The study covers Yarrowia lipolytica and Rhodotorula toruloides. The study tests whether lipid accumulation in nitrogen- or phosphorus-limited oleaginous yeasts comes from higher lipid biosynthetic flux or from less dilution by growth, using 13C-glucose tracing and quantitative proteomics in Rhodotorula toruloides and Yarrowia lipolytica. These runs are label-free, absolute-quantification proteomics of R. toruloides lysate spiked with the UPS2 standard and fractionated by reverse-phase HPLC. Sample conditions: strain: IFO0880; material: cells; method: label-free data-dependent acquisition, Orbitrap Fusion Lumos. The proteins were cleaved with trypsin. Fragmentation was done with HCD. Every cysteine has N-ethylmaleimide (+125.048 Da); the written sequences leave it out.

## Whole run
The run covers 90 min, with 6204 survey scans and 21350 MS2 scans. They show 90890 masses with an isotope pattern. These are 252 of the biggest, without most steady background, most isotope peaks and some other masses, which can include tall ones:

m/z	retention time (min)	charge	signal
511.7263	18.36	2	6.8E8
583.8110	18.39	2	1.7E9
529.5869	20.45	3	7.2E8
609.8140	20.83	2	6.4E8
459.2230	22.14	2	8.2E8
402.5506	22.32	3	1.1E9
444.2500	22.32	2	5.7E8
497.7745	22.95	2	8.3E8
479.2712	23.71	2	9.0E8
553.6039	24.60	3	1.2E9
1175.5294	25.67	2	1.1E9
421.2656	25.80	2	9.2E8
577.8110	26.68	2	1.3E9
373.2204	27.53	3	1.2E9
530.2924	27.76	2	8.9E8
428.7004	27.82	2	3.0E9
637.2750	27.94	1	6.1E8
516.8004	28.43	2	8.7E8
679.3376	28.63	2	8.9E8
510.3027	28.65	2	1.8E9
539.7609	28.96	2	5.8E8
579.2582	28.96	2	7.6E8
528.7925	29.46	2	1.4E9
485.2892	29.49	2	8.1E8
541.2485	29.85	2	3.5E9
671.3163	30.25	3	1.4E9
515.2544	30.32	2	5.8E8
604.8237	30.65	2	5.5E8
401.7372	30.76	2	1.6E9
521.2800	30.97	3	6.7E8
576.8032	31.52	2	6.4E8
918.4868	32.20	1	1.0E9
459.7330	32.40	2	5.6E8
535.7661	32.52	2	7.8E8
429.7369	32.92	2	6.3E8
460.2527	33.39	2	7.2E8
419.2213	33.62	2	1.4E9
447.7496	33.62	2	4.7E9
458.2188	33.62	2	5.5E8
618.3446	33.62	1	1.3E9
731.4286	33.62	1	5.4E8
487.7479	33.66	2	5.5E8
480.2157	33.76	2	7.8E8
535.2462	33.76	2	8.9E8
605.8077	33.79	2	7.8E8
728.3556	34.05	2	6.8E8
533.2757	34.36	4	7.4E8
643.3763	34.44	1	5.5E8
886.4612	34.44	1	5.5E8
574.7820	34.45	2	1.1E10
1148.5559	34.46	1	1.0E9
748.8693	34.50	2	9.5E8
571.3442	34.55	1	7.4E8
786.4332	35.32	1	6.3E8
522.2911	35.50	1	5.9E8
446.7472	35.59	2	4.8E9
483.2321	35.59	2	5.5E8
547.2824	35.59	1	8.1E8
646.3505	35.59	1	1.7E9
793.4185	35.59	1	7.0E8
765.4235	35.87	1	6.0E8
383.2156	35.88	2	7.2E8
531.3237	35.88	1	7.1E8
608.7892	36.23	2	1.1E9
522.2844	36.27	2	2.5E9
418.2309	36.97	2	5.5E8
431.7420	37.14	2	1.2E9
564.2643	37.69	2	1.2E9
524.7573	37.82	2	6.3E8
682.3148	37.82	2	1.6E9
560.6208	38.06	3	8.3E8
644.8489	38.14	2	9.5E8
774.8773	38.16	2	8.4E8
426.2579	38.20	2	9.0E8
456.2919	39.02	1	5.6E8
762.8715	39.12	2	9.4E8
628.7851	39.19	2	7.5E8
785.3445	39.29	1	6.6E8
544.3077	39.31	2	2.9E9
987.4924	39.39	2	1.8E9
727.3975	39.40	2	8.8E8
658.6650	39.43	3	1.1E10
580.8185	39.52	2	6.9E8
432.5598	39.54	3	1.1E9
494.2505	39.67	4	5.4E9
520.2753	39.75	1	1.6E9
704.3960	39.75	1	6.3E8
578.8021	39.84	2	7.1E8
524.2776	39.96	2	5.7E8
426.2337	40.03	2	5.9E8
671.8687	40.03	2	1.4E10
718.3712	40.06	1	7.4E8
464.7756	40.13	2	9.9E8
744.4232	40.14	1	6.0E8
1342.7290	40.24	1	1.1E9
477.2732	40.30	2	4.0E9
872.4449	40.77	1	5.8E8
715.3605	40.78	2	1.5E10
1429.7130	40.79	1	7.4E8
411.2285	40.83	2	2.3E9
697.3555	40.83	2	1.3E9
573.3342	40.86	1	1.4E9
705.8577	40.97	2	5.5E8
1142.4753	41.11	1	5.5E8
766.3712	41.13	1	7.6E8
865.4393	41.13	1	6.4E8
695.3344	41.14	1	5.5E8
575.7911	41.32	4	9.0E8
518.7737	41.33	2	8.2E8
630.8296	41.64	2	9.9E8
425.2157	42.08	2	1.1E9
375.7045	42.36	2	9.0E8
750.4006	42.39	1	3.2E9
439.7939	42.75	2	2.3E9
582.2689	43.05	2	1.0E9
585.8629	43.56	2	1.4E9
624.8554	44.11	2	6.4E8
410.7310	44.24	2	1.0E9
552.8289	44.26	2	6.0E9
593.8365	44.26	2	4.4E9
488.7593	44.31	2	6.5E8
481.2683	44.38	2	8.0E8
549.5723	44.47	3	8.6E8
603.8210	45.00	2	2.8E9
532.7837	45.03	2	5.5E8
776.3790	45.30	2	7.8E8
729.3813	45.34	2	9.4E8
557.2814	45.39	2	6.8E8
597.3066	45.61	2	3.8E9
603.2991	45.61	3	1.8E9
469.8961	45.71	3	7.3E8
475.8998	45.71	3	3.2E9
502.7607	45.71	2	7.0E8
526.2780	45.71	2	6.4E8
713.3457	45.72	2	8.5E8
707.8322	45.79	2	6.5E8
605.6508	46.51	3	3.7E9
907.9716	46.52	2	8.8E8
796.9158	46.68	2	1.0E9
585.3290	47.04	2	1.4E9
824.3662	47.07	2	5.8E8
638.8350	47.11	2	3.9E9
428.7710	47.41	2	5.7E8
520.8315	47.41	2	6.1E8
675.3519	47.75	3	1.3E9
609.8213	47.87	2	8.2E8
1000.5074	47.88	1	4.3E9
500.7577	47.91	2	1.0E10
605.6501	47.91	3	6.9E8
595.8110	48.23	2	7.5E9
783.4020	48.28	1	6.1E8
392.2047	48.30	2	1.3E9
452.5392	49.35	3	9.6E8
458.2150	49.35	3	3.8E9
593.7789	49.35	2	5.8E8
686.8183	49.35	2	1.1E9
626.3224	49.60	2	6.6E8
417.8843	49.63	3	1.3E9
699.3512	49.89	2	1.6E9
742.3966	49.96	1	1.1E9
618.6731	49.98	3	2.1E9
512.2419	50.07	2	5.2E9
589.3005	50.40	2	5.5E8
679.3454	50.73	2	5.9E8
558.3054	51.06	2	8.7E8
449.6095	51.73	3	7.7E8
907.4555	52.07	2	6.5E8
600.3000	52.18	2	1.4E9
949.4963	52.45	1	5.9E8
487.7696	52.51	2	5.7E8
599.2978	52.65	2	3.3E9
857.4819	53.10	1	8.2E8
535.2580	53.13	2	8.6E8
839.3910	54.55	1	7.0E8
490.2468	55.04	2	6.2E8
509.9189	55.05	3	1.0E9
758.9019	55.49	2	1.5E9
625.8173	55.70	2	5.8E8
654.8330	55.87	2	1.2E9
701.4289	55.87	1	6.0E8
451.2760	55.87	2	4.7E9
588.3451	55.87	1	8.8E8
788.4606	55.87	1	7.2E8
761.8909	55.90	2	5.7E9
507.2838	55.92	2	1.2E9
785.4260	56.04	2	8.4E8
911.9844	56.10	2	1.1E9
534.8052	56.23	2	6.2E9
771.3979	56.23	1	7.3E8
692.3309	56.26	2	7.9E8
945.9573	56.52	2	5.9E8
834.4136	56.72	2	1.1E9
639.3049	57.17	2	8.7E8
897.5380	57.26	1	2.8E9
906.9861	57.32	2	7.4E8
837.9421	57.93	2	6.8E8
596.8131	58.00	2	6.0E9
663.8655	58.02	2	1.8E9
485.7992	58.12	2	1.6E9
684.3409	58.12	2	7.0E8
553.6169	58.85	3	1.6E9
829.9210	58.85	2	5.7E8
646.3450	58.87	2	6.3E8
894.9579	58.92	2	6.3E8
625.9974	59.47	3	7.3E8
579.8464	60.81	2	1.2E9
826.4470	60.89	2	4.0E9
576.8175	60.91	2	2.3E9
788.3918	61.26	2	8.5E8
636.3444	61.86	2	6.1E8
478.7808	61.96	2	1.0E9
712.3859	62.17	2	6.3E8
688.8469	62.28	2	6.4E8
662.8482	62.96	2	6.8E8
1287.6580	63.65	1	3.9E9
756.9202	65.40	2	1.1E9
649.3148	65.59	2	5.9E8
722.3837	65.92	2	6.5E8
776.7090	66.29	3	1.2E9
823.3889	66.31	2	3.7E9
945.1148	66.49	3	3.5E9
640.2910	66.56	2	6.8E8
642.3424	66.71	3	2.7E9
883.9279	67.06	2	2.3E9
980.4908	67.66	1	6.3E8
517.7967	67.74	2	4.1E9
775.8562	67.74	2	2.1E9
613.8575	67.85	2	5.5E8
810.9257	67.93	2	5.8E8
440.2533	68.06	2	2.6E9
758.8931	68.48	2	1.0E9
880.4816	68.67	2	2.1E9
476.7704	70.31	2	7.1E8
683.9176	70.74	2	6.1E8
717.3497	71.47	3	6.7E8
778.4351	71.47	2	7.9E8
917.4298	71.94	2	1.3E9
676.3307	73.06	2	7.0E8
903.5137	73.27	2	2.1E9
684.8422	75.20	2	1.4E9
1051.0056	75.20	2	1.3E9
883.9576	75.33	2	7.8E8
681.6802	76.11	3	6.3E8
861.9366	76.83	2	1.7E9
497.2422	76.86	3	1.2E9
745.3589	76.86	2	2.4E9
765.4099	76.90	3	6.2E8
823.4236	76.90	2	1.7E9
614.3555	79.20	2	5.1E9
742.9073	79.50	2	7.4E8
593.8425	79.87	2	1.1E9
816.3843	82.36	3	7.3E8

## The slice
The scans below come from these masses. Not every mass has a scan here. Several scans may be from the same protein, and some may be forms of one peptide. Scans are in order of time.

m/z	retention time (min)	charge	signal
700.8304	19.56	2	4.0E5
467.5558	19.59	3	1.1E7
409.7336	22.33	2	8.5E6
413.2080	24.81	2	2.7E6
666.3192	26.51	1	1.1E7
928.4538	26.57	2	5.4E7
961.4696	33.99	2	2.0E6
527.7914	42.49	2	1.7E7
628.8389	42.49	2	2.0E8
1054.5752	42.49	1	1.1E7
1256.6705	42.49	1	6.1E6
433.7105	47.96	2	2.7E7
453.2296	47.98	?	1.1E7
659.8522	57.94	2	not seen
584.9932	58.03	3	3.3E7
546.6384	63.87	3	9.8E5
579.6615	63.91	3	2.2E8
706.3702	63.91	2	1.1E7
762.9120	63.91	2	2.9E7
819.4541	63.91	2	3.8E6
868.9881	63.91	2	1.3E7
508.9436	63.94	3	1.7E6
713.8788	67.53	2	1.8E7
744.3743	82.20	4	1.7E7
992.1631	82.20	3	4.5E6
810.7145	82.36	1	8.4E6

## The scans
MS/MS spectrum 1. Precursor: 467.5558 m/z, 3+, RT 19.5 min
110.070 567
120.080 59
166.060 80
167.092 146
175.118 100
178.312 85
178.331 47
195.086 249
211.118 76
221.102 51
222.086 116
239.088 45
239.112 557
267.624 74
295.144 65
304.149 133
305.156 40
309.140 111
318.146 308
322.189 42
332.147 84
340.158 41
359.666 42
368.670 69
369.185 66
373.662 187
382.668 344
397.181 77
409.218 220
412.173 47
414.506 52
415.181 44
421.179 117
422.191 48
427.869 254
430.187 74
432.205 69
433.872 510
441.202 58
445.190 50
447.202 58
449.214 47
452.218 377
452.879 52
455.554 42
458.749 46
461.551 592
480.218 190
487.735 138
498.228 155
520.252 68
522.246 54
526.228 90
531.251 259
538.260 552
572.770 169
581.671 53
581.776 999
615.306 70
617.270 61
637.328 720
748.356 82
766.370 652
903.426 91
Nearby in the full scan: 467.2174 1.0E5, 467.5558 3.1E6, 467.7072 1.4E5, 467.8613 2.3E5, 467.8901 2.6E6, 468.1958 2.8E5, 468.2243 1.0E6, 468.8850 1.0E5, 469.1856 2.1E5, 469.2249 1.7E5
Leading candidate: THTSAHEVESFR
Assignment confidence: confident, 99%
Ion assignments: imm. H 110.07, imm. F 120.08, y1 175.12, a2 211.12, b2-H2O 221.10, b2 239.11, y2-NH3 305.16, b6-H2O^2+ 309.14, b6^2+ 318.15, y2 322.19, b3 340.16, b7-H2O^2+ 373.66, b7^2+ 382.67, int HTSA 397.18, y3 409.22, b8^2+ 432.21, y11^3+ 433.87, int EVES 445.19, y7^2+ 452.22, precursor-H2O^3+ 461.55, b5-H2O 480.22, y8^2+ 487.74, b5 498.23, y4-H2O 520.25, y9-H2O^2+ 522.25, y9^2+ 531.25, y4 538.26, y10-H2O^2+ 572.77, y10^2+ 581.78, b6-H2O 617.27, y5 637.33, y6-H2O 748.36, y6 766.37, y7 903.43

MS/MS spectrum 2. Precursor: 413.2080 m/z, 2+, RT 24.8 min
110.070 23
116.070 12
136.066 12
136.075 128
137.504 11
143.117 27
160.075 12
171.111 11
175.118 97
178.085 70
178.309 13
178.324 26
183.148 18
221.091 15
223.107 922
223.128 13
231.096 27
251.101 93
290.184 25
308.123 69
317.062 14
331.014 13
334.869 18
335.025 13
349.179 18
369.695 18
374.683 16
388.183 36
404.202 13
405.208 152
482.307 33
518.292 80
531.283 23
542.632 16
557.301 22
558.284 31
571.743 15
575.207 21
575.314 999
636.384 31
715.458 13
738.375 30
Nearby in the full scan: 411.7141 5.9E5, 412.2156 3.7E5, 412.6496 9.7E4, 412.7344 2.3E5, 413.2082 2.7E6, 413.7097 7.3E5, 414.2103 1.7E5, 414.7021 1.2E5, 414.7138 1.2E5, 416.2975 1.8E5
Leading candidate: SYGITER
Assignment confidence: confident, 98%
Ion assignments: imm. Y 136.08, int GI-CO 143.12, int GI 171.11, y1 175.12, int YG 221.09, a2 223.11, int TE 231.10, b2 251.10, b3 308.12, y6^2+ 369.70, y3-NH3 388.18, precursor-H2O^2+ 404.20, y3 405.21, y4 518.29, y5-H2O 557.30, y5-NH3 558.28, y5 575.31, y6 738.38

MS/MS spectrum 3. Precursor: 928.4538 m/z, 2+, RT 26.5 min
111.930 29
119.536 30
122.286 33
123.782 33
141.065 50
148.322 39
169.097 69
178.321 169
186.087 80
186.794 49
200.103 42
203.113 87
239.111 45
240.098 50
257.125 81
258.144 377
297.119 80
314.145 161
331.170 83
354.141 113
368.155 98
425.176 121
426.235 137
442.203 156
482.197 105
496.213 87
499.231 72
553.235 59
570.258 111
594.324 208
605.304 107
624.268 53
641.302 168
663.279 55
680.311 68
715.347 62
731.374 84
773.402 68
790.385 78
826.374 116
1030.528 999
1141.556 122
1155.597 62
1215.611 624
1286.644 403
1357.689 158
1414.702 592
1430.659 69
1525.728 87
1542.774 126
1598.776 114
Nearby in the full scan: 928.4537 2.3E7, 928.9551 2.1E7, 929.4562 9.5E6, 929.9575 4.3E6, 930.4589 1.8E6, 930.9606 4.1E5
Leading candidate: GGAQQGAAGQPTTHPAPAPAA
Assignment confidence: confident, 99%
Ion assignments: int PA 169.10, b3 186.09, int AQ 200.10, int QQ 257.13, y3 258.14, b4-NH3 297.12, b4 314.15, b5-NH3 425.18, y5 426.24, b5 442.20, b6-NH3 482.20, b6 499.23, b7-NH3 553.24, b7 570.26, y7 594.32, int PTTHPA 605.30, b8-NH3 624.27, b8 641.30, b15^2+ 680.31, y8 731.37, b10 826.37, y11 1030.53, y12-NH3 1141.56, y13 1215.61, y14 1286.64, y15 1357.69, y16 1414.70, b16 1430.66, y17-NH3 1525.73, y17 1542.77, b18 1598.78

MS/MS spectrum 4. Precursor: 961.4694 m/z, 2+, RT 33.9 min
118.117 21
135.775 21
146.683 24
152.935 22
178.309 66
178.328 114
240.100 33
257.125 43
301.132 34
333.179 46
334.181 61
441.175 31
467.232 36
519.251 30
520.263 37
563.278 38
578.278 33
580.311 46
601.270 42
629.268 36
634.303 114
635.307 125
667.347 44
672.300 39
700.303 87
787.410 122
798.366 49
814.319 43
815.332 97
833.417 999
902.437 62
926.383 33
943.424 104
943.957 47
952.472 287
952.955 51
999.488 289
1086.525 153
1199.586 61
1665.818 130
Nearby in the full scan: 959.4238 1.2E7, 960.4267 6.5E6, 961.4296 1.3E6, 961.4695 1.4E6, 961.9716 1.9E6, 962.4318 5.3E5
Leading candidate: QQPGPSQLSPDQQQEVR
Assignment confidence: probable, 90%
Ion assignments: b2-NH3 240.10, b2 257.13, int PGPSQL 580.31, y6 787.41, y15^2+ 833.42, y7 902.44, precursor-H2O^2+ 952.47, precursor-NH3^2+ 952.96, y8 999.49, y9 1086.53, y15 1665.82

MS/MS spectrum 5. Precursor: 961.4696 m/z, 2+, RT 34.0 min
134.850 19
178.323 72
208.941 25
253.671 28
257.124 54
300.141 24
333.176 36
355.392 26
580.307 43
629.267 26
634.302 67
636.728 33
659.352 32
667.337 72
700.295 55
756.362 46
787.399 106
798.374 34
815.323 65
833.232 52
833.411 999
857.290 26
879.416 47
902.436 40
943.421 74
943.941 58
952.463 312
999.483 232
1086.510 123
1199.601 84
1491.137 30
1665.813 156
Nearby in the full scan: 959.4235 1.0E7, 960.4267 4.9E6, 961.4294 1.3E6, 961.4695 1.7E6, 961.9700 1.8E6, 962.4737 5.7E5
Same precursor as scan 4 and at about the same time. Shared peaks include scan 4's b2, y6, y7, y8, y9, y15 and y15^2+.
Leading candidate: QQPGPSQLSPDQQQEVR
Assignment confidence: confident, 99%
Ion assignments: b2 257.12, int PGPSQL 580.31, y5 659.35, y13^2+ 756.36, y6 787.40, y15^2+ 833.41, y7 902.44, precursor-H2O^2+ 952.46, y8 999.48, y9 1086.51, y10 1199.60, y15 1665.81

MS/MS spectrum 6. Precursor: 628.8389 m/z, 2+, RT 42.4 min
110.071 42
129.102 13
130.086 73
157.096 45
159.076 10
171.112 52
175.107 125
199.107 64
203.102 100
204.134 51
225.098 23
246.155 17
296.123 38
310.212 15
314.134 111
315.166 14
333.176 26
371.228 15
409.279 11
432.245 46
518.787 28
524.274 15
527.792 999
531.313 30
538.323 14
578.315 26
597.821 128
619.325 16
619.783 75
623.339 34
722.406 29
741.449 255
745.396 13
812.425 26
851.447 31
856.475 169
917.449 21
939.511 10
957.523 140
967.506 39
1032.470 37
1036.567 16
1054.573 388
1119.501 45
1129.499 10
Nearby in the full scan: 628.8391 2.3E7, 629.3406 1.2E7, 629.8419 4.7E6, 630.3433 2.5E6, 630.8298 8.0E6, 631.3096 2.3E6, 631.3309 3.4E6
Leading candidate: TTPTDPIVVEGK
Assignment confidence: confident, 99%
Ion assignments: y1-H2O 129.10, y1-NH3 130.09, int TP-CO 171.11, a2 175.11, int TP 199.11, b2 203.10, y2 204.13, int PTD-H2O 296.12, int PIV 310.21, int PTD 314.13, y3-H2O 315.17, y3 333.18, y7^2+ 371.23, int PIVV 409.28, y4 432.25, y10-H2O^2+ 518.79, int PTDPI 524.27, y10^2+ 527.79, y5 531.31, int PIVVE 538.32, y11^2+ 578.32, int PTDPIV 623.34, y7 741.45, y8 856.48, y9-H2O 939.51, y9 957.52, y10-H2O 1036.57, y10 1054.57

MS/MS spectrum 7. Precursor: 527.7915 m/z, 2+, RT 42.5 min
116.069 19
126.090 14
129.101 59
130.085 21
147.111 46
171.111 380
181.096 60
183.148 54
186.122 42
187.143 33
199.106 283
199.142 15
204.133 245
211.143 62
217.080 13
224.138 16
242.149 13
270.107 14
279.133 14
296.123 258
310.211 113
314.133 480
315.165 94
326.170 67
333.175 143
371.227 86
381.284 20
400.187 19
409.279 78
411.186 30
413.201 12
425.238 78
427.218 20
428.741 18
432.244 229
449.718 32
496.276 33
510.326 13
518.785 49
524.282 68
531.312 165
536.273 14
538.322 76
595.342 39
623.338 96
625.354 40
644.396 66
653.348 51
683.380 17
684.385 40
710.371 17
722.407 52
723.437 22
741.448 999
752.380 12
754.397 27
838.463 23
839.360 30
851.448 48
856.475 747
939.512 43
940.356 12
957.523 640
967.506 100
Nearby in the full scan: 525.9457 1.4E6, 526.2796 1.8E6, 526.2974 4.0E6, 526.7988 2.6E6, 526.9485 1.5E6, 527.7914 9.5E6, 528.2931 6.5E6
Relative to scan 6, the neutral mass is about 202.09 Da lighter. The two peak together, so the shorter may have broken off the longer in the ion source. Shared peaks include that scan's y2, y3, y4, y5, y7, y7^2+, y8 and y9.
Leading candidate: PTDPIVVEGK
Assignment confidence: confident, 99%
Ion assignments: y1-H2O 129.10, y1-NH3 130.09, y1 147.11, a2 171.11, b2-H2O 181.10, int PI-CO 183.15, y2-H2O 186.12, b2 199.11, int VV 199.14, y2 204.13, int PI 211.14, int TD 217.08, b3-H2O 296.12, int PIV 310.21, b3 314.13, y3-H2O 315.17, int DPI 326.17, y3 333.18, y7^2+ 371.23, int PIVV 409.28, b4 411.19, int DPIV 425.24, int TDPI 427.22, y8^2+ 428.74, y4 432.24, precursor-H2O^2+ 518.79, y5 531.31, int PIVVE 538.32, a6 595.34, b6 623.34, y6 644.40, b7 722.41, y7-H2O 723.44, y7 741.45, y8-H2O 838.46, b8 851.45, y8 856.48, y9-H2O 939.51, y9 957.52

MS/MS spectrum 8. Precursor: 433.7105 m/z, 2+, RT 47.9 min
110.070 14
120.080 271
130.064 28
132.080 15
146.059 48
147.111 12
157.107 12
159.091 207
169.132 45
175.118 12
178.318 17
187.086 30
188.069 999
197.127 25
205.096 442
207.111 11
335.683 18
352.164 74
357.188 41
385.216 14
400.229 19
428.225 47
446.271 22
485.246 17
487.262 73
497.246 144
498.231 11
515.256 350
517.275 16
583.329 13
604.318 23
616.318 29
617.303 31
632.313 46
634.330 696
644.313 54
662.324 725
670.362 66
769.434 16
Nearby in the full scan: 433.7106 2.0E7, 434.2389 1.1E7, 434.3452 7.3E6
Leading candidate: RAEASFW
Assignment confidence: probable, 95%
Ion assignments: imm. F 120.08, imm. W 159.09, y1-H2O 187.09, y1 205.10, y2 352.16, b3 357.19, a4 400.23, b4 428.23, a5 487.26, b5-H2O 497.25, b5-NH3 498.23, b5 515.26, a6 634.33, b6-H2O 644.31, b6 662.32

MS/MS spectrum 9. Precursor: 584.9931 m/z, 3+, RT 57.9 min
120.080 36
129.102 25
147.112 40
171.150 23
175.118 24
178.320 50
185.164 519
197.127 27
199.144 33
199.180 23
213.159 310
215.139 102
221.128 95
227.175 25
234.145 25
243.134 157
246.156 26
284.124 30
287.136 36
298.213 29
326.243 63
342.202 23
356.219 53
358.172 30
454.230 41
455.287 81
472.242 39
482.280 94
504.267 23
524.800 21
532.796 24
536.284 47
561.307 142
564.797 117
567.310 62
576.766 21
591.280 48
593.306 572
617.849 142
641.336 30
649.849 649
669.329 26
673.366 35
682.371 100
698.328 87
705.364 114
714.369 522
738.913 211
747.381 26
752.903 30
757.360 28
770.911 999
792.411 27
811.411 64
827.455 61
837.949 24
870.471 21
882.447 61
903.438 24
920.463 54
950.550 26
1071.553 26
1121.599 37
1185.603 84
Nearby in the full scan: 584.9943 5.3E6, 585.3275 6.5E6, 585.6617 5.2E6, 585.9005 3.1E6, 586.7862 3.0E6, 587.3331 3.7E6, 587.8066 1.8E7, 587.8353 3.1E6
Leading candidate: VILEIGGPNLRPEM[+15.9949]AK
Assignment confidence: confident, 99%
Ion assignments: y1-H2O 129.10, y1 147.11, a2 185.16, int IL-CO 199.18, b2 213.16, int LE-CO 215.14, int IL 227.18, int LE 243.13, y5-H2O^2+ 287.14, b3 326.24, int ILE 356.22, b4 455.29, y10-CH4SO^2+ 532.80, y9^2+ 536.28, y11-CH4SO^2+ 561.31, y10^2+ 564.80, y5 591.28, y11^2+ 593.31, y12-CH4SO^2+ 617.85, y12-NH3^2+ 641.34, y12^2+ 649.85, y13-CH4SO^2+ 682.37, y13-H2O^2+ 705.36, y13^2+ 714.37, y14-CH4SO^2+ 738.91, y6 747.38, y14^2+ 770.91, y15^2+ 827.46, y9 1071.55, y11-CH4SO 1121.60, y11 1185.60

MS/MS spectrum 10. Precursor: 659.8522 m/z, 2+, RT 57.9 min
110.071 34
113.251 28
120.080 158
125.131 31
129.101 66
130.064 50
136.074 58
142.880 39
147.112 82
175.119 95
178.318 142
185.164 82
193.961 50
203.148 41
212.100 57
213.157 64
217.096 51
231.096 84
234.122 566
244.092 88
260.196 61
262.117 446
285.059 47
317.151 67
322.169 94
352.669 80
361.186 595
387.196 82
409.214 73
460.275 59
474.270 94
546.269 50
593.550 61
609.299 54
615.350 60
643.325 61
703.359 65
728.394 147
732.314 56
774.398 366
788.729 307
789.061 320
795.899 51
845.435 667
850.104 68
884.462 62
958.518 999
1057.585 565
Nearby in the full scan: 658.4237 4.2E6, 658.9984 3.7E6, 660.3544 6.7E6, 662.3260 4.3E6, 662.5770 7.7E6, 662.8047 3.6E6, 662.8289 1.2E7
Leading candidate: NFVLAAQDEALK
Assignment confidence: confident, 99%
Ion assignments: imm. F 120.08, y1-H2O 129.10, y1 147.11, int VL-CO 185.16, int VL 213.16, a2 234.12, int QD 244.09, y2 260.20, b2 262.12, b3 361.19, y4 460.28, b4 474.27, y6 703.36, y7 774.40, y8 845.44, y9 958.52, y10 1057.59

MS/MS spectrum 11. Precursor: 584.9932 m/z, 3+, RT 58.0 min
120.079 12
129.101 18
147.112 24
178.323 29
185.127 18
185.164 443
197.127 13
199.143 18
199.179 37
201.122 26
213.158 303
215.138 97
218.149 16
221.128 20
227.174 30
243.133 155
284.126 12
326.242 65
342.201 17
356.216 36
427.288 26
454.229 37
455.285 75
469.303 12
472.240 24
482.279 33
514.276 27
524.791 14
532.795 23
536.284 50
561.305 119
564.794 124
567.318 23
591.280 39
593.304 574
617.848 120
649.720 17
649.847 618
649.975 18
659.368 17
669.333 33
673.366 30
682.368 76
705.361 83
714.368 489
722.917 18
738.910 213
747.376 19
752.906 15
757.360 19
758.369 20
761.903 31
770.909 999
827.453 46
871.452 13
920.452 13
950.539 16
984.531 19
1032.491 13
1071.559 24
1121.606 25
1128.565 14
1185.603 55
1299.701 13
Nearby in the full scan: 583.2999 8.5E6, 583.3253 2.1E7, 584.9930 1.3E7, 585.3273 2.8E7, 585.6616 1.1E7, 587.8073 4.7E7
The same precursor as scan 9 and at about the same time. Recurring here: that scan's y9^2+, y10^2+, y11, y11^2+, y12^2+, y13^2+, y14^2+ and y15^2+.
Leading candidate: VILEIGGPNLRPEM[+15.9949]AK
Assignment confidence: confident, 99%
Ion assignments: y1-H2O 129.10, y1 147.11, a2 185.16, int IL-CO 199.18, y2-NH3 201.12, b2 213.16, int LE-CO 215.14, y2 218.15, int IL 227.17, int LE 243.13, b3 326.24, int ILE 356.22, a4 427.29, b4 455.29, int ILEI 469.30, y14^3+ 514.28, y10-CH4SO^2+ 532.80, y9^2+ 536.28, y11-CH4SO^2+ 561.31, y10^2+ 564.79, y5 591.28, y11^2+ 593.30, y12-CH4SO^2+ 617.85, y12^2+ 649.85, y13-CH4SO^2+ 682.37, y13-H2O^2+ 705.36, y13^2+ 714.37, y14-CH4SO^2+ 738.91, y6 747.38, y14-H2O^2+ 761.90, y14^2+ 770.91, y15^2+ 827.45, y9 1071.56, y11-CH4SO 1121.61, y11 1185.60

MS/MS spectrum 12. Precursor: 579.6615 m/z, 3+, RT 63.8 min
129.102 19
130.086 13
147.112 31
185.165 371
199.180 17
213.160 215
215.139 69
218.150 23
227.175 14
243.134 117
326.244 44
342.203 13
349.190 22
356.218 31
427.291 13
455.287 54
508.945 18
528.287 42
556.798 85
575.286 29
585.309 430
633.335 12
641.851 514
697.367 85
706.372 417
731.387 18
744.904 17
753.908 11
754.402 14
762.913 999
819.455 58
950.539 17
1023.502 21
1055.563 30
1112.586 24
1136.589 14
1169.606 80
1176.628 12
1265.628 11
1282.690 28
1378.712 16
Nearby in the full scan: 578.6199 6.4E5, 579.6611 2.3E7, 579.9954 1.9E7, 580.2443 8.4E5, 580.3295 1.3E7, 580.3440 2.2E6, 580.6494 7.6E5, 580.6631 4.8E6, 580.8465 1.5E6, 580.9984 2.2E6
Against scan 9, the neutral mass is about 15.99 Da lighter. Shared peaks include that scan's b2, b3, b4 and y1. Moved by the same mass, divided by the ion's charge: that scan's y5 to 575.29, y6 to 731.39, y9 to 1055.56, y9^2+ to 528.29, y10^2+ to 556.80.
Leading candidate: VILEIGGPNLRPEMAK
Assignment confidence: confident, 99%
Ion assignments: y1-H2O 129.10, y1-NH3 130.09, y1 147.11, a2 185.17, int IL-CO 199.18, b2 213.16, int LE-CO 215.14, y2 218.15, int IL 227.18, int LE 243.13, b3 326.24, y3 349.19, int ILE 356.22, a4 427.29, b4 455.29, y14^3+ 508.95, y9^2+ 528.29, y10^2+ 556.80, y5 575.29, y11^2+ 585.31, y12-NH3^2+ 633.34, y12^2+ 641.85, y13-H2O^2+ 697.37, y13^2+ 706.37, y6 731.39, y14-H2O^2+ 753.91, y14-NH3^2+ 754.40, y14^2+ 762.91, y15^2+ 819.46, y9 1055.56, y10 1112.59, y11 1169.61, y12 1282.69

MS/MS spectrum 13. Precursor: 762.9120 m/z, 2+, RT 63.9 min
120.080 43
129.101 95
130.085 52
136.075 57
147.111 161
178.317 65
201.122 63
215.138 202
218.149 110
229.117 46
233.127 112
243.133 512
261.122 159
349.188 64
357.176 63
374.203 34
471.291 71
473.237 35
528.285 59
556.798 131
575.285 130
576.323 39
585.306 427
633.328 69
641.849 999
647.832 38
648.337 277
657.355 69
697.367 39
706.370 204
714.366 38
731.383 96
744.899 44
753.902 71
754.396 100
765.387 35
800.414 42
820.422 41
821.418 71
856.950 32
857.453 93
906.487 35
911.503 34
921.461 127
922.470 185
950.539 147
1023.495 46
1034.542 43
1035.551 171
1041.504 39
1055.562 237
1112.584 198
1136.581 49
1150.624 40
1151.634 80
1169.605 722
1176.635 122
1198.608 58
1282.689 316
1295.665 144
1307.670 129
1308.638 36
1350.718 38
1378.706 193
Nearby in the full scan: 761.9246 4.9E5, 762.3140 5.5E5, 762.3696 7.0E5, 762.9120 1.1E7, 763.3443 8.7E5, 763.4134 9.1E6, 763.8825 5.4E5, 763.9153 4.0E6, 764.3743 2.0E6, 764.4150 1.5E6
Compared with scan 12, the neutral mass is about 212.15 Da lighter. The two peak together, so the shorter may have broken off the longer in the ion source. Shared peaks include that scan's y9^2+, y10, y10^2+, y11, y11^2+, y12, y12^2+ and y13^2+. Shifted by that mass: scan 12's b4 to 243.13 (b2 here).
Leading candidate: LEIGGPNLRPEMAK
Assignment confidence: confident, 99%
Ion assignments: y1-H2O 129.10, y1-NH3 130.09, y1 147.11, y2-NH3 201.12, a2 215.14, y2 218.15, b2 243.13, y3 349.19, int EIGG 357.18, y9^2+ 528.29, y10^2+ 556.80, y5 575.29, y11^2+ 585.31, y12-NH3^2+ 633.33, y12^2+ 641.85, y13-H2O^2+ 697.37, y13^2+ 706.37, y6-NH3 714.37, y6 731.38, precursor-H2O^2+ 753.90, precursor-NH3^2+ 754.40, b9 950.54, y9 1055.56, y10 1112.58, y11 1169.61, b11 1176.64, y12 1282.69, b12 1307.67, a13 1350.72, b13 1378.71

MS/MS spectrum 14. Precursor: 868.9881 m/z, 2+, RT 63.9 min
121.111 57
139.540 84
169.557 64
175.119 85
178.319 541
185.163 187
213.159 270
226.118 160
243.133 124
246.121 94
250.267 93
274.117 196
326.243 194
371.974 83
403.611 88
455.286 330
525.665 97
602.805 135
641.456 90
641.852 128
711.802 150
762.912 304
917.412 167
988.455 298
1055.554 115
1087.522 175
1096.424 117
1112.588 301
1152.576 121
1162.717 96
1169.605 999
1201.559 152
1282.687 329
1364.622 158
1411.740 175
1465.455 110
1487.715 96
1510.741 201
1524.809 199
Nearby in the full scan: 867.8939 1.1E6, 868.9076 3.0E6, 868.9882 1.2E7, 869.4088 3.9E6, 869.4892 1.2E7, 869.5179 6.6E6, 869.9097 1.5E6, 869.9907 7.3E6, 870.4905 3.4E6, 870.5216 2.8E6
Same neutral mass as scan 12, at another charge and at about the same time. The peaks in common include scan 12's b3, b4, y9, y10, y11, y12, y12^2+ and y14^2+.
Leading candidate: VILEIGGPNLRPEMAK
Assignment confidence: probable, 90%
Ion assignments: a2 185.16, b2 213.16, int LE 243.13, b3 326.24, b4 455.29, y12^2+ 641.85, y14^2+ 762.91, y9 1055.55, y10 1112.59, y11-NH3 1152.58, y11 1169.61, y12 1282.69, y13 1411.74, y14 1524.81

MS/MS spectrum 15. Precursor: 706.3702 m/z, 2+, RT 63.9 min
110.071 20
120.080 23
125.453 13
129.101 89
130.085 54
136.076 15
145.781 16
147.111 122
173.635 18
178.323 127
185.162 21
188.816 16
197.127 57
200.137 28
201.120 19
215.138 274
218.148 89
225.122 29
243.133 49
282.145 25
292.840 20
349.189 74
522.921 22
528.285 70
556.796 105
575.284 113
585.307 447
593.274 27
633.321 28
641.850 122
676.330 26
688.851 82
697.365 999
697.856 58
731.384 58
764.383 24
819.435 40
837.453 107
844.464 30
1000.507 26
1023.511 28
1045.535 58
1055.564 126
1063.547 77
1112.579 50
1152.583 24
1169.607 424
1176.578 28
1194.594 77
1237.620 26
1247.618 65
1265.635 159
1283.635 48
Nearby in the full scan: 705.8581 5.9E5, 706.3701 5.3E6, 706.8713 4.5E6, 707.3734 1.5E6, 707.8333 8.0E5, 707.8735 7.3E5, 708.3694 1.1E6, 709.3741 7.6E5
Against scan 13, the neutral mass is about 113.08 Da lighter. The two peak together, so the shorter may have broken off the longer in the ion source. The peaks in common include that scan's y6, y9, y9^2+, y10, y10^2+, y11, y11^2+ and y12^2+. Moved by the same mass: that scan's b9 to 837.45 (b8 here), b11 to 1063.55 (b10 here), b12 to 1194.59 (b11 here), b13 to 1265.64 (b12 here).
Leading candidate: EIGGPNLRPEMAK
Assignment confidence: confident, 99%
Ion assignments: y1-H2O 129.10, y1-NH3 130.09, y1 147.11, y2-H2O 200.14, y2-NH3 201.12, a2 215.14, y2 218.15, b2-H2O 225.12, b2 243.13, b3-H2O 282.15, y3 349.19, y9^2+ 528.29, y10^2+ 556.80, y5 575.28, y11^2+ 585.31, b12^2+ 633.32, y12^2+ 641.85, precursor-H2O^2+ 697.37, precursor-NH3^2+ 697.86, y6 731.38, b8-H2O 819.44, b8 837.45, y7 844.46, b10-H2O 1045.54, y9 1055.56, b10 1063.55, y10 1112.58, y11-NH3 1152.58, y11 1169.61, b11-H2O 1176.58, b11 1194.59, b12-H2O 1247.62, b12 1265.64

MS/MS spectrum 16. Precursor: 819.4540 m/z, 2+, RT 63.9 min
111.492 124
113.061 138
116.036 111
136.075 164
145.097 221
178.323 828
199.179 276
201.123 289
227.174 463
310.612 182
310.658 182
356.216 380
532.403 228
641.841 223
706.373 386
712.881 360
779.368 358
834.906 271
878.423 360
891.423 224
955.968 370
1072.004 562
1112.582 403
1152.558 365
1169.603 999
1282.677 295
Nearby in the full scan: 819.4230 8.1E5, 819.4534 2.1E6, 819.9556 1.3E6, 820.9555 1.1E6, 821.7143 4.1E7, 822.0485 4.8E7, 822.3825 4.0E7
Against scan 14, the neutral mass is about 99.07 Da lighter. The two peak together, so the shorter may have broken off the longer in the ion source. Shared peaks include that scan's y10, y11, y12 and y12^2+. Shifted by that mass: that scan's b3 to 227.17 (b2 here), b4 to 356.22 (b3 here).
Leading candidate: ILEIGGPNLRPEMAK
Assignment confidence: probable, 90%
Ion assignments: a2 199.18, y2-NH3 201.12, b2 227.17, b3 356.22, y12^2+ 641.84, y13^2+ 706.37, y10 1112.58, y11 1169.60, y12 1282.68

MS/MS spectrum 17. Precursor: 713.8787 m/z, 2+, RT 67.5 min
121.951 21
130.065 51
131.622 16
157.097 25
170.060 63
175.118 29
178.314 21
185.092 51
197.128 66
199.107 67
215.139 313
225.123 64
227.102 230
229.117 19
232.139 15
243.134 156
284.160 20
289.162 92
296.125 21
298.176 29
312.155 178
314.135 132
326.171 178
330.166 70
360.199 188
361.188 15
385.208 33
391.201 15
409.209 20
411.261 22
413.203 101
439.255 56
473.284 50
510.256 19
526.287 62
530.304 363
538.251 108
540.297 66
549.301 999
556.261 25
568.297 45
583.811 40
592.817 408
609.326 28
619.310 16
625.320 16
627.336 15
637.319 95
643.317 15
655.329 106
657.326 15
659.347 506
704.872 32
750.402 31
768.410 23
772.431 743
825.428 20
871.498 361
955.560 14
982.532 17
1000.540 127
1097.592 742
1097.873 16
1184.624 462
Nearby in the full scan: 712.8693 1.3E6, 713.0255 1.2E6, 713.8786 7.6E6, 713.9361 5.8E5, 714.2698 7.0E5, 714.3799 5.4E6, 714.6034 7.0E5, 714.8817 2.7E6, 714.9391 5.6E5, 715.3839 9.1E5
Leading candidate: EISPEVIEGIAGGR
Assignment confidence: confident, 99%
Ion assignments: int SP-CO 157.10, y1 175.12, int SP 185.09, int PE-CO 199.11, a2 215.14, b2-H2O 225.12, int PE 227.10, int EV 229.12, y2 232.14, b2 243.13, y3 289.16, int SPE-H2O 296.13, int ISP 298.18, b3-H2O 312.16, int SPE 314.14, int PEV 326.17, b3 330.17, y4 360.20, b4-H2O 409.21, int SPEV 413.20, int PEVI 439.26, y5 473.28, y6 530.30, b5-H2O 538.25, y11-H2O^2+ 540.30, y11^2+ 549.30, b5 556.26, int PEVIE 568.30, y12-H2O^2+ 583.81, y12^2+ 592.82, int PEVIEG 625.32, a6 627.34, b6-H2O 637.32, b6 655.33, y7 659.35, precursor-H2O^2+ 704.87, b7-H2O 750.40, b7 768.41, y8 772.43, y9 871.50, y10-H2O 982.53, y10 1000.54, y11 1097.59, y12 1184.62

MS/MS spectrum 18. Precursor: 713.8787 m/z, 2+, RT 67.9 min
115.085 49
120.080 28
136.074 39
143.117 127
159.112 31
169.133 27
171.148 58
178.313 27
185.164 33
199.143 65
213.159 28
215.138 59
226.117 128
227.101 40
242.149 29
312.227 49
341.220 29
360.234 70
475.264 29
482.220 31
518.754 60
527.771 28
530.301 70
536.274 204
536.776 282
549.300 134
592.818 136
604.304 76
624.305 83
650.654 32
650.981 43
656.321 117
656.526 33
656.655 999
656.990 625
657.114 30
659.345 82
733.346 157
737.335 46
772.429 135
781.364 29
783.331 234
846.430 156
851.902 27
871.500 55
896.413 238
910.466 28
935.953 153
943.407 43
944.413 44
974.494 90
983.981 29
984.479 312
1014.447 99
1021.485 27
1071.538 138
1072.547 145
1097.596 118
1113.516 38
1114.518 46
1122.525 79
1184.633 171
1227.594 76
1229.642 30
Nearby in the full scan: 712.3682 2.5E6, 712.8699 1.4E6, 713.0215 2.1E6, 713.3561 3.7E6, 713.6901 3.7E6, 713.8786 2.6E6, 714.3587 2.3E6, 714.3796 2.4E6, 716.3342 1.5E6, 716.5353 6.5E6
The same precursor as scan 17 and at about the same time. The peaks in common include scan 17's y6, y7, y8, y9, y11, y11^2+, y12 and y12^2+.
Leading candidate: EISPEVIEGIAGGR
Assignment confidence: probable, 90%
Ion assignments: a2 215.14, y6 530.30, y11^2+ 549.30, y12^2+ 592.82, y7 659.35, y8 772.43, y9 871.50, y11 1097.60, y12 1184.63

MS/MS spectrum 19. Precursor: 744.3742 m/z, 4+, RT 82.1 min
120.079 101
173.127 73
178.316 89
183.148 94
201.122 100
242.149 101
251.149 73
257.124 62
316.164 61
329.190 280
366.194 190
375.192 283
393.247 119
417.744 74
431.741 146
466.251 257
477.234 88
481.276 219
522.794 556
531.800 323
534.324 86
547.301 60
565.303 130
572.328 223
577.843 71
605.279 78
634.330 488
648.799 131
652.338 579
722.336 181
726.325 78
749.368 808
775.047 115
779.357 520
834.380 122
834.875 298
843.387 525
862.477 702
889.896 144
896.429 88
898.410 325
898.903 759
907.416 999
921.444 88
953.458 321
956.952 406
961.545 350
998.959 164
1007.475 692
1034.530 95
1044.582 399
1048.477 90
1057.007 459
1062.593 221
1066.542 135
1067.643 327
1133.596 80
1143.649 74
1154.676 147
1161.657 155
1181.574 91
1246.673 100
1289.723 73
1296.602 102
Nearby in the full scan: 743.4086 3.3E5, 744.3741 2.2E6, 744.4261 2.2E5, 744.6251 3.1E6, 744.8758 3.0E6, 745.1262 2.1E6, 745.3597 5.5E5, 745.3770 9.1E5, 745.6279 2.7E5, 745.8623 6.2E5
Leading candidate: HLNSLSPIVTVQQNFDDLGFPADHPGR
Assignment confidence: confident, 99%
Ion assignments: imm. F 120.08, int SL-CO 173.13, int SL 201.12, b2 251.15, int QQ 257.12, int FPA 316.16, y3 329.19, b7-H2O^2+ 366.19, y7^2+ 375.19, b8^2+ 431.74, y4 466.25, y9^2+ 477.23, b9^2+ 481.28, b10-H2O^2+ 522.79, b10^2+ 531.80, b5-H2O 547.30, b5 565.30, b11-H2O^2+ 572.33, y16^3+ 605.28, b6-H2O 634.33, y12^2+ 648.80, b6 652.34, y13^2+ 722.34, y7 749.37, y21^3+ 775.05, y14^2+ 779.36, y15-H2O^2+ 834.38, y15-NH3^2+ 834.88, y15^2+ 843.39, b8 862.48, y8 896.43, y16-H2O^2+ 898.41, y16-NH3^2+ 898.90, y16^2+ 907.42, y9 953.46, y17^2+ 956.95, b9 961.55, y18-NH3^2+ 998.96, y18^2+ 1007.48, b10-H2O 1044.58, y19^2+ 1057.01, b10 1062.59, y10 1066.54, b11-H2O 1143.65, b11 1161.66, y11 1181.57, b12 1289.72, y12 1296.60

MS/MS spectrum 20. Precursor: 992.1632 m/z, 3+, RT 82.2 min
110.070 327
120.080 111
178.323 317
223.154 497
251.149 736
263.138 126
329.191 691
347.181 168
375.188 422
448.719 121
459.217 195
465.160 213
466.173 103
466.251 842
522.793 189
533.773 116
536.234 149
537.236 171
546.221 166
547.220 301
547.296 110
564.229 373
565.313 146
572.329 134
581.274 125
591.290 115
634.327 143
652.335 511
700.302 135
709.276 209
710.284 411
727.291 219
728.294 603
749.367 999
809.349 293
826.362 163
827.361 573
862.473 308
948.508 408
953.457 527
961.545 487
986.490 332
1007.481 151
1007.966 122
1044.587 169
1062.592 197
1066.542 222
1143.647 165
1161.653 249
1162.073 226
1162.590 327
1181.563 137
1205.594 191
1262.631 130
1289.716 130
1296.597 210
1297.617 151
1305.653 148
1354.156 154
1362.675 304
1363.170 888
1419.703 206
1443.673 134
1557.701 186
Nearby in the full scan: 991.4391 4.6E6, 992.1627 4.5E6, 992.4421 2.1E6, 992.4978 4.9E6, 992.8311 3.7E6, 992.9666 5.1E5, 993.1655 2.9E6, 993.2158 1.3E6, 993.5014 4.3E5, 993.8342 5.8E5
The same neutral mass as scan 19, at another charge and at about the same time. Shared peaks include scan 19's y4, y7, y7^2+, y9, y10, y11, y12 and y18^2+.
Leading candidate: HLNSLSPIVTVQQNFDDLGFPADHPGR
Assignment confidence: confident, 99%
Ion assignments: imm. H 110.07, imm. F 120.08, a2 223.15, b2 251.15, y3 329.19, b3-H2O 347.18, y7^2+ 375.19, y8^2+ 448.72, y4 466.25, b10-H2O^2+ 522.79, y10^2+ 533.77, b5-H2O 547.30, b5 565.31, b11-H2O^2+ 572.33, y5 581.27, y11^2+ 591.29, b6-H2O 634.33, b6 652.34, y7 749.37, b8 862.47, y9 953.46, b9 961.55, precursor-NH3^3+ 986.49, y18^2+ 1007.48, b10-H2O 1044.59, b10 1062.59, y10 1066.54, b11-H2O 1143.65, b11 1161.65, b21^2+ 1162.07, y11 1181.56, y22^2+ 1205.59, b12 1289.72, y12 1296.60, y24^2+ 1305.65, y25-NH3^2+ 1354.16, y25^2+ 1362.68, b25-H2O^2+ 1363.17, y13 1443.67, y14 1557.70

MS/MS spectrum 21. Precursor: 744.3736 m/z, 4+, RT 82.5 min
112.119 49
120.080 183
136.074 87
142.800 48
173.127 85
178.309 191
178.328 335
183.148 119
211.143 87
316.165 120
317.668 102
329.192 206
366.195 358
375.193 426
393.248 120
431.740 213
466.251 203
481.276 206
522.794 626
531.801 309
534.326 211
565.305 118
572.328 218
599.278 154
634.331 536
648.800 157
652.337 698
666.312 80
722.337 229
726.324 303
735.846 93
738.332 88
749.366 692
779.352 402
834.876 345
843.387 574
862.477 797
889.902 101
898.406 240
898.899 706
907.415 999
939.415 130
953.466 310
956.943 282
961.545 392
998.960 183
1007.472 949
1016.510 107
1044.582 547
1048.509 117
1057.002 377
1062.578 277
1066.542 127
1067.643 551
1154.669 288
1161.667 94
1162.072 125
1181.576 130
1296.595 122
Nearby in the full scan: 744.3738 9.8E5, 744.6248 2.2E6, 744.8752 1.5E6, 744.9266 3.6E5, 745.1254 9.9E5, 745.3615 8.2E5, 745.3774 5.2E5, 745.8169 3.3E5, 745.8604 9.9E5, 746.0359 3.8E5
Same precursor as scan 19 and at about the same time. Recurring here: scan 19's y12^2+, y13^2+, y14^2+, y15^2+, y16^2+, y17^2+, y18^2+ and y19^2+.
Leading candidate: HLNSLSPIVTVQQNFDDLGFPADHPGR
Assignment confidence: confident, 99%
Ion assignments: imm. F 120.08, int PI-CO 183.15, int PI 211.14, int FPA 316.17, b6-H2O^2+ 317.67, y3 329.19, b7-H2O^2+ 366.20, y7^2+ 375.19, b8^2+ 431.74, y4 466.25, b9^2+ 481.28, b10-H2O^2+ 522.79, b10^2+ 531.80, b5 565.31, b11-H2O^2+ 572.33, b6-H2O 634.33, y12^2+ 648.80, b6 652.34, y13^2+ 722.34, y7 749.37, y14^2+ 779.35, y15-NH3^2+ 834.88, y15^2+ 843.39, b8 862.48, y16-H2O^2+ 898.41, y16-NH3^2+ 898.90, y16^2+ 907.42, y9 953.47, y17^2+ 956.94, b9 961.55, y18-NH3^2+ 998.96, y18^2+ 1007.47, b10-H2O 1044.58, y19-NH3^2+ 1048.51, y19^2+ 1057.00, b10 1062.58, y10 1066.54, b11 1161.67, b21^2+ 1162.07, y11 1181.58, y12 1296.60

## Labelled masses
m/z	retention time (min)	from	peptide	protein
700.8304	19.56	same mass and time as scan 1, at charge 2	THTSAHEVESFR	Phenylalanine--tRNA ligase, mitochondrial (A0A0K3CCH3)
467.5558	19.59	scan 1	THTSAHEVESFR	Phenylalanine--tRNA ligase, mitochondrial (A0A0K3CCH3)
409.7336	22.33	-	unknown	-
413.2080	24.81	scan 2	SYGITER	RHTO0S06e07778g2_1 (A0A061AW83)
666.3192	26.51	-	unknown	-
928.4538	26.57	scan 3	GGAQQGAAGQPTTHPAPAPAA	FGENESH: predicted gene_6.413 protein (A0A0K3CGG2)
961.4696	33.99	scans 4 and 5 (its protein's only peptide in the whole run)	QQPGPSQLSPDQQQEVR	FGENESH: predicted gene_1.449 protein (A0A0K3C6W9) (rests on one peptide)
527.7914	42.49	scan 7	PTDPIVVEGK	Phenylalanine--tRNA ligase, mitochondrial (A0A0K3CCH3)
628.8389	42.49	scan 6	TTPTDPIVVEGK	Phenylalanine--tRNA ligase, mitochondrial (A0A0K3CCH3)
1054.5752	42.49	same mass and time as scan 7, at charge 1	PTDPIVVEGK	Phenylalanine--tRNA ligase, mitochondrial (A0A0K3CCH3)
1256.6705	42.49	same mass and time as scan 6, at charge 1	TTPTDPIVVEGK	Phenylalanine--tRNA ligase, mitochondrial (A0A0K3CCH3)
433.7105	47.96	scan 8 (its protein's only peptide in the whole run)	RAEASFW	BY PROTMAP: gi|472584730|gb|EMS22316.1| ribonucleoside-diphosphate reductase subunit M2 [Rhodosporidium toruloides NP11] gi|647399163|emb|CDR43674.1| RHTO0S08e04280g1_1 [Rhodosporidium toruloides] (A0A0K3CET0) (rests on one peptide)
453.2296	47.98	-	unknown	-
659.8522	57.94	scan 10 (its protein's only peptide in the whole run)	NFVLAAQDEALK	6-phosphogluconolactonase (A0A511KR16) (rests on one peptide)
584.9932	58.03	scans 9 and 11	VILEIGGPNLRPEM[+15.9949]AK	Ribosomal protein L16p/L10e-domain containing protein (A0A2T0AE58)
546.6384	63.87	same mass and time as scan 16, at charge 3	ILEIGGPNLRPEMAK	Ribosomal protein L16p/L10e-domain containing protein (A0A2T0AE58)
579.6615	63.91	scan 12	VILEIGGPNLRPEMAK	Ribosomal protein L16p/L10e-domain containing protein (A0A2T0AE58)
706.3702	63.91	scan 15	EIGGPNLRPEMAK	Ribosomal protein L16p/L10e-domain containing protein (A0A2T0AE58)
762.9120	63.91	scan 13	LEIGGPNLRPEMAK	Ribosomal protein L16p/L10e-domain containing protein (A0A2T0AE58)
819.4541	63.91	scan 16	ILEIGGPNLRPEMAK	Ribosomal protein L16p/L10e-domain containing protein (A0A2T0AE58)
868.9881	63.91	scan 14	VILEIGGPNLRPEMAK	Ribosomal protein L16p/L10e-domain containing protein (A0A2T0AE58)
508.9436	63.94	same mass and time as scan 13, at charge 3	LEIGGPNLRPEMAK	Ribosomal protein L16p/L10e-domain containing protein (A0A2T0AE58)
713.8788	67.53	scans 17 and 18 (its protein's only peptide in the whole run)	EISPEVIEGIAGGR	RHTO0S01e07140g1_1 (A0A061AM40) (rests on one peptide)
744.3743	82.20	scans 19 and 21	HLNSLSPIVTVQQNFDDLGFPADHPGR	Phenylalanine--tRNA ligase, mitochondrial (A0A0K3CCH3)
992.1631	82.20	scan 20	HLNSLSPIVTVQQNFDDLGFPADHPGR	Phenylalanine--tRNA ligase, mitochondrial (A0A0K3CCH3)
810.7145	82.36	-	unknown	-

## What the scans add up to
- Scans 1, 6, 7, 19, 20 and 21: 4 peptides of Phenylalanine--tRNA ligase, mitochondrial (FGENESH: predicted gene_3.572, A0A0K3CCH3). These scans cover residues 66-77, 123-149 and 165-176 of its 484 residues.
- Scans 9, 11, 12, 13, 14, 15 and 16: 4 peptides of Ribosomal protein L16p/L10e-domain containing protein (AAT19DRAFT_13318, A0A2T0AE58). These scans cover residues 156-171 of its 256 residues.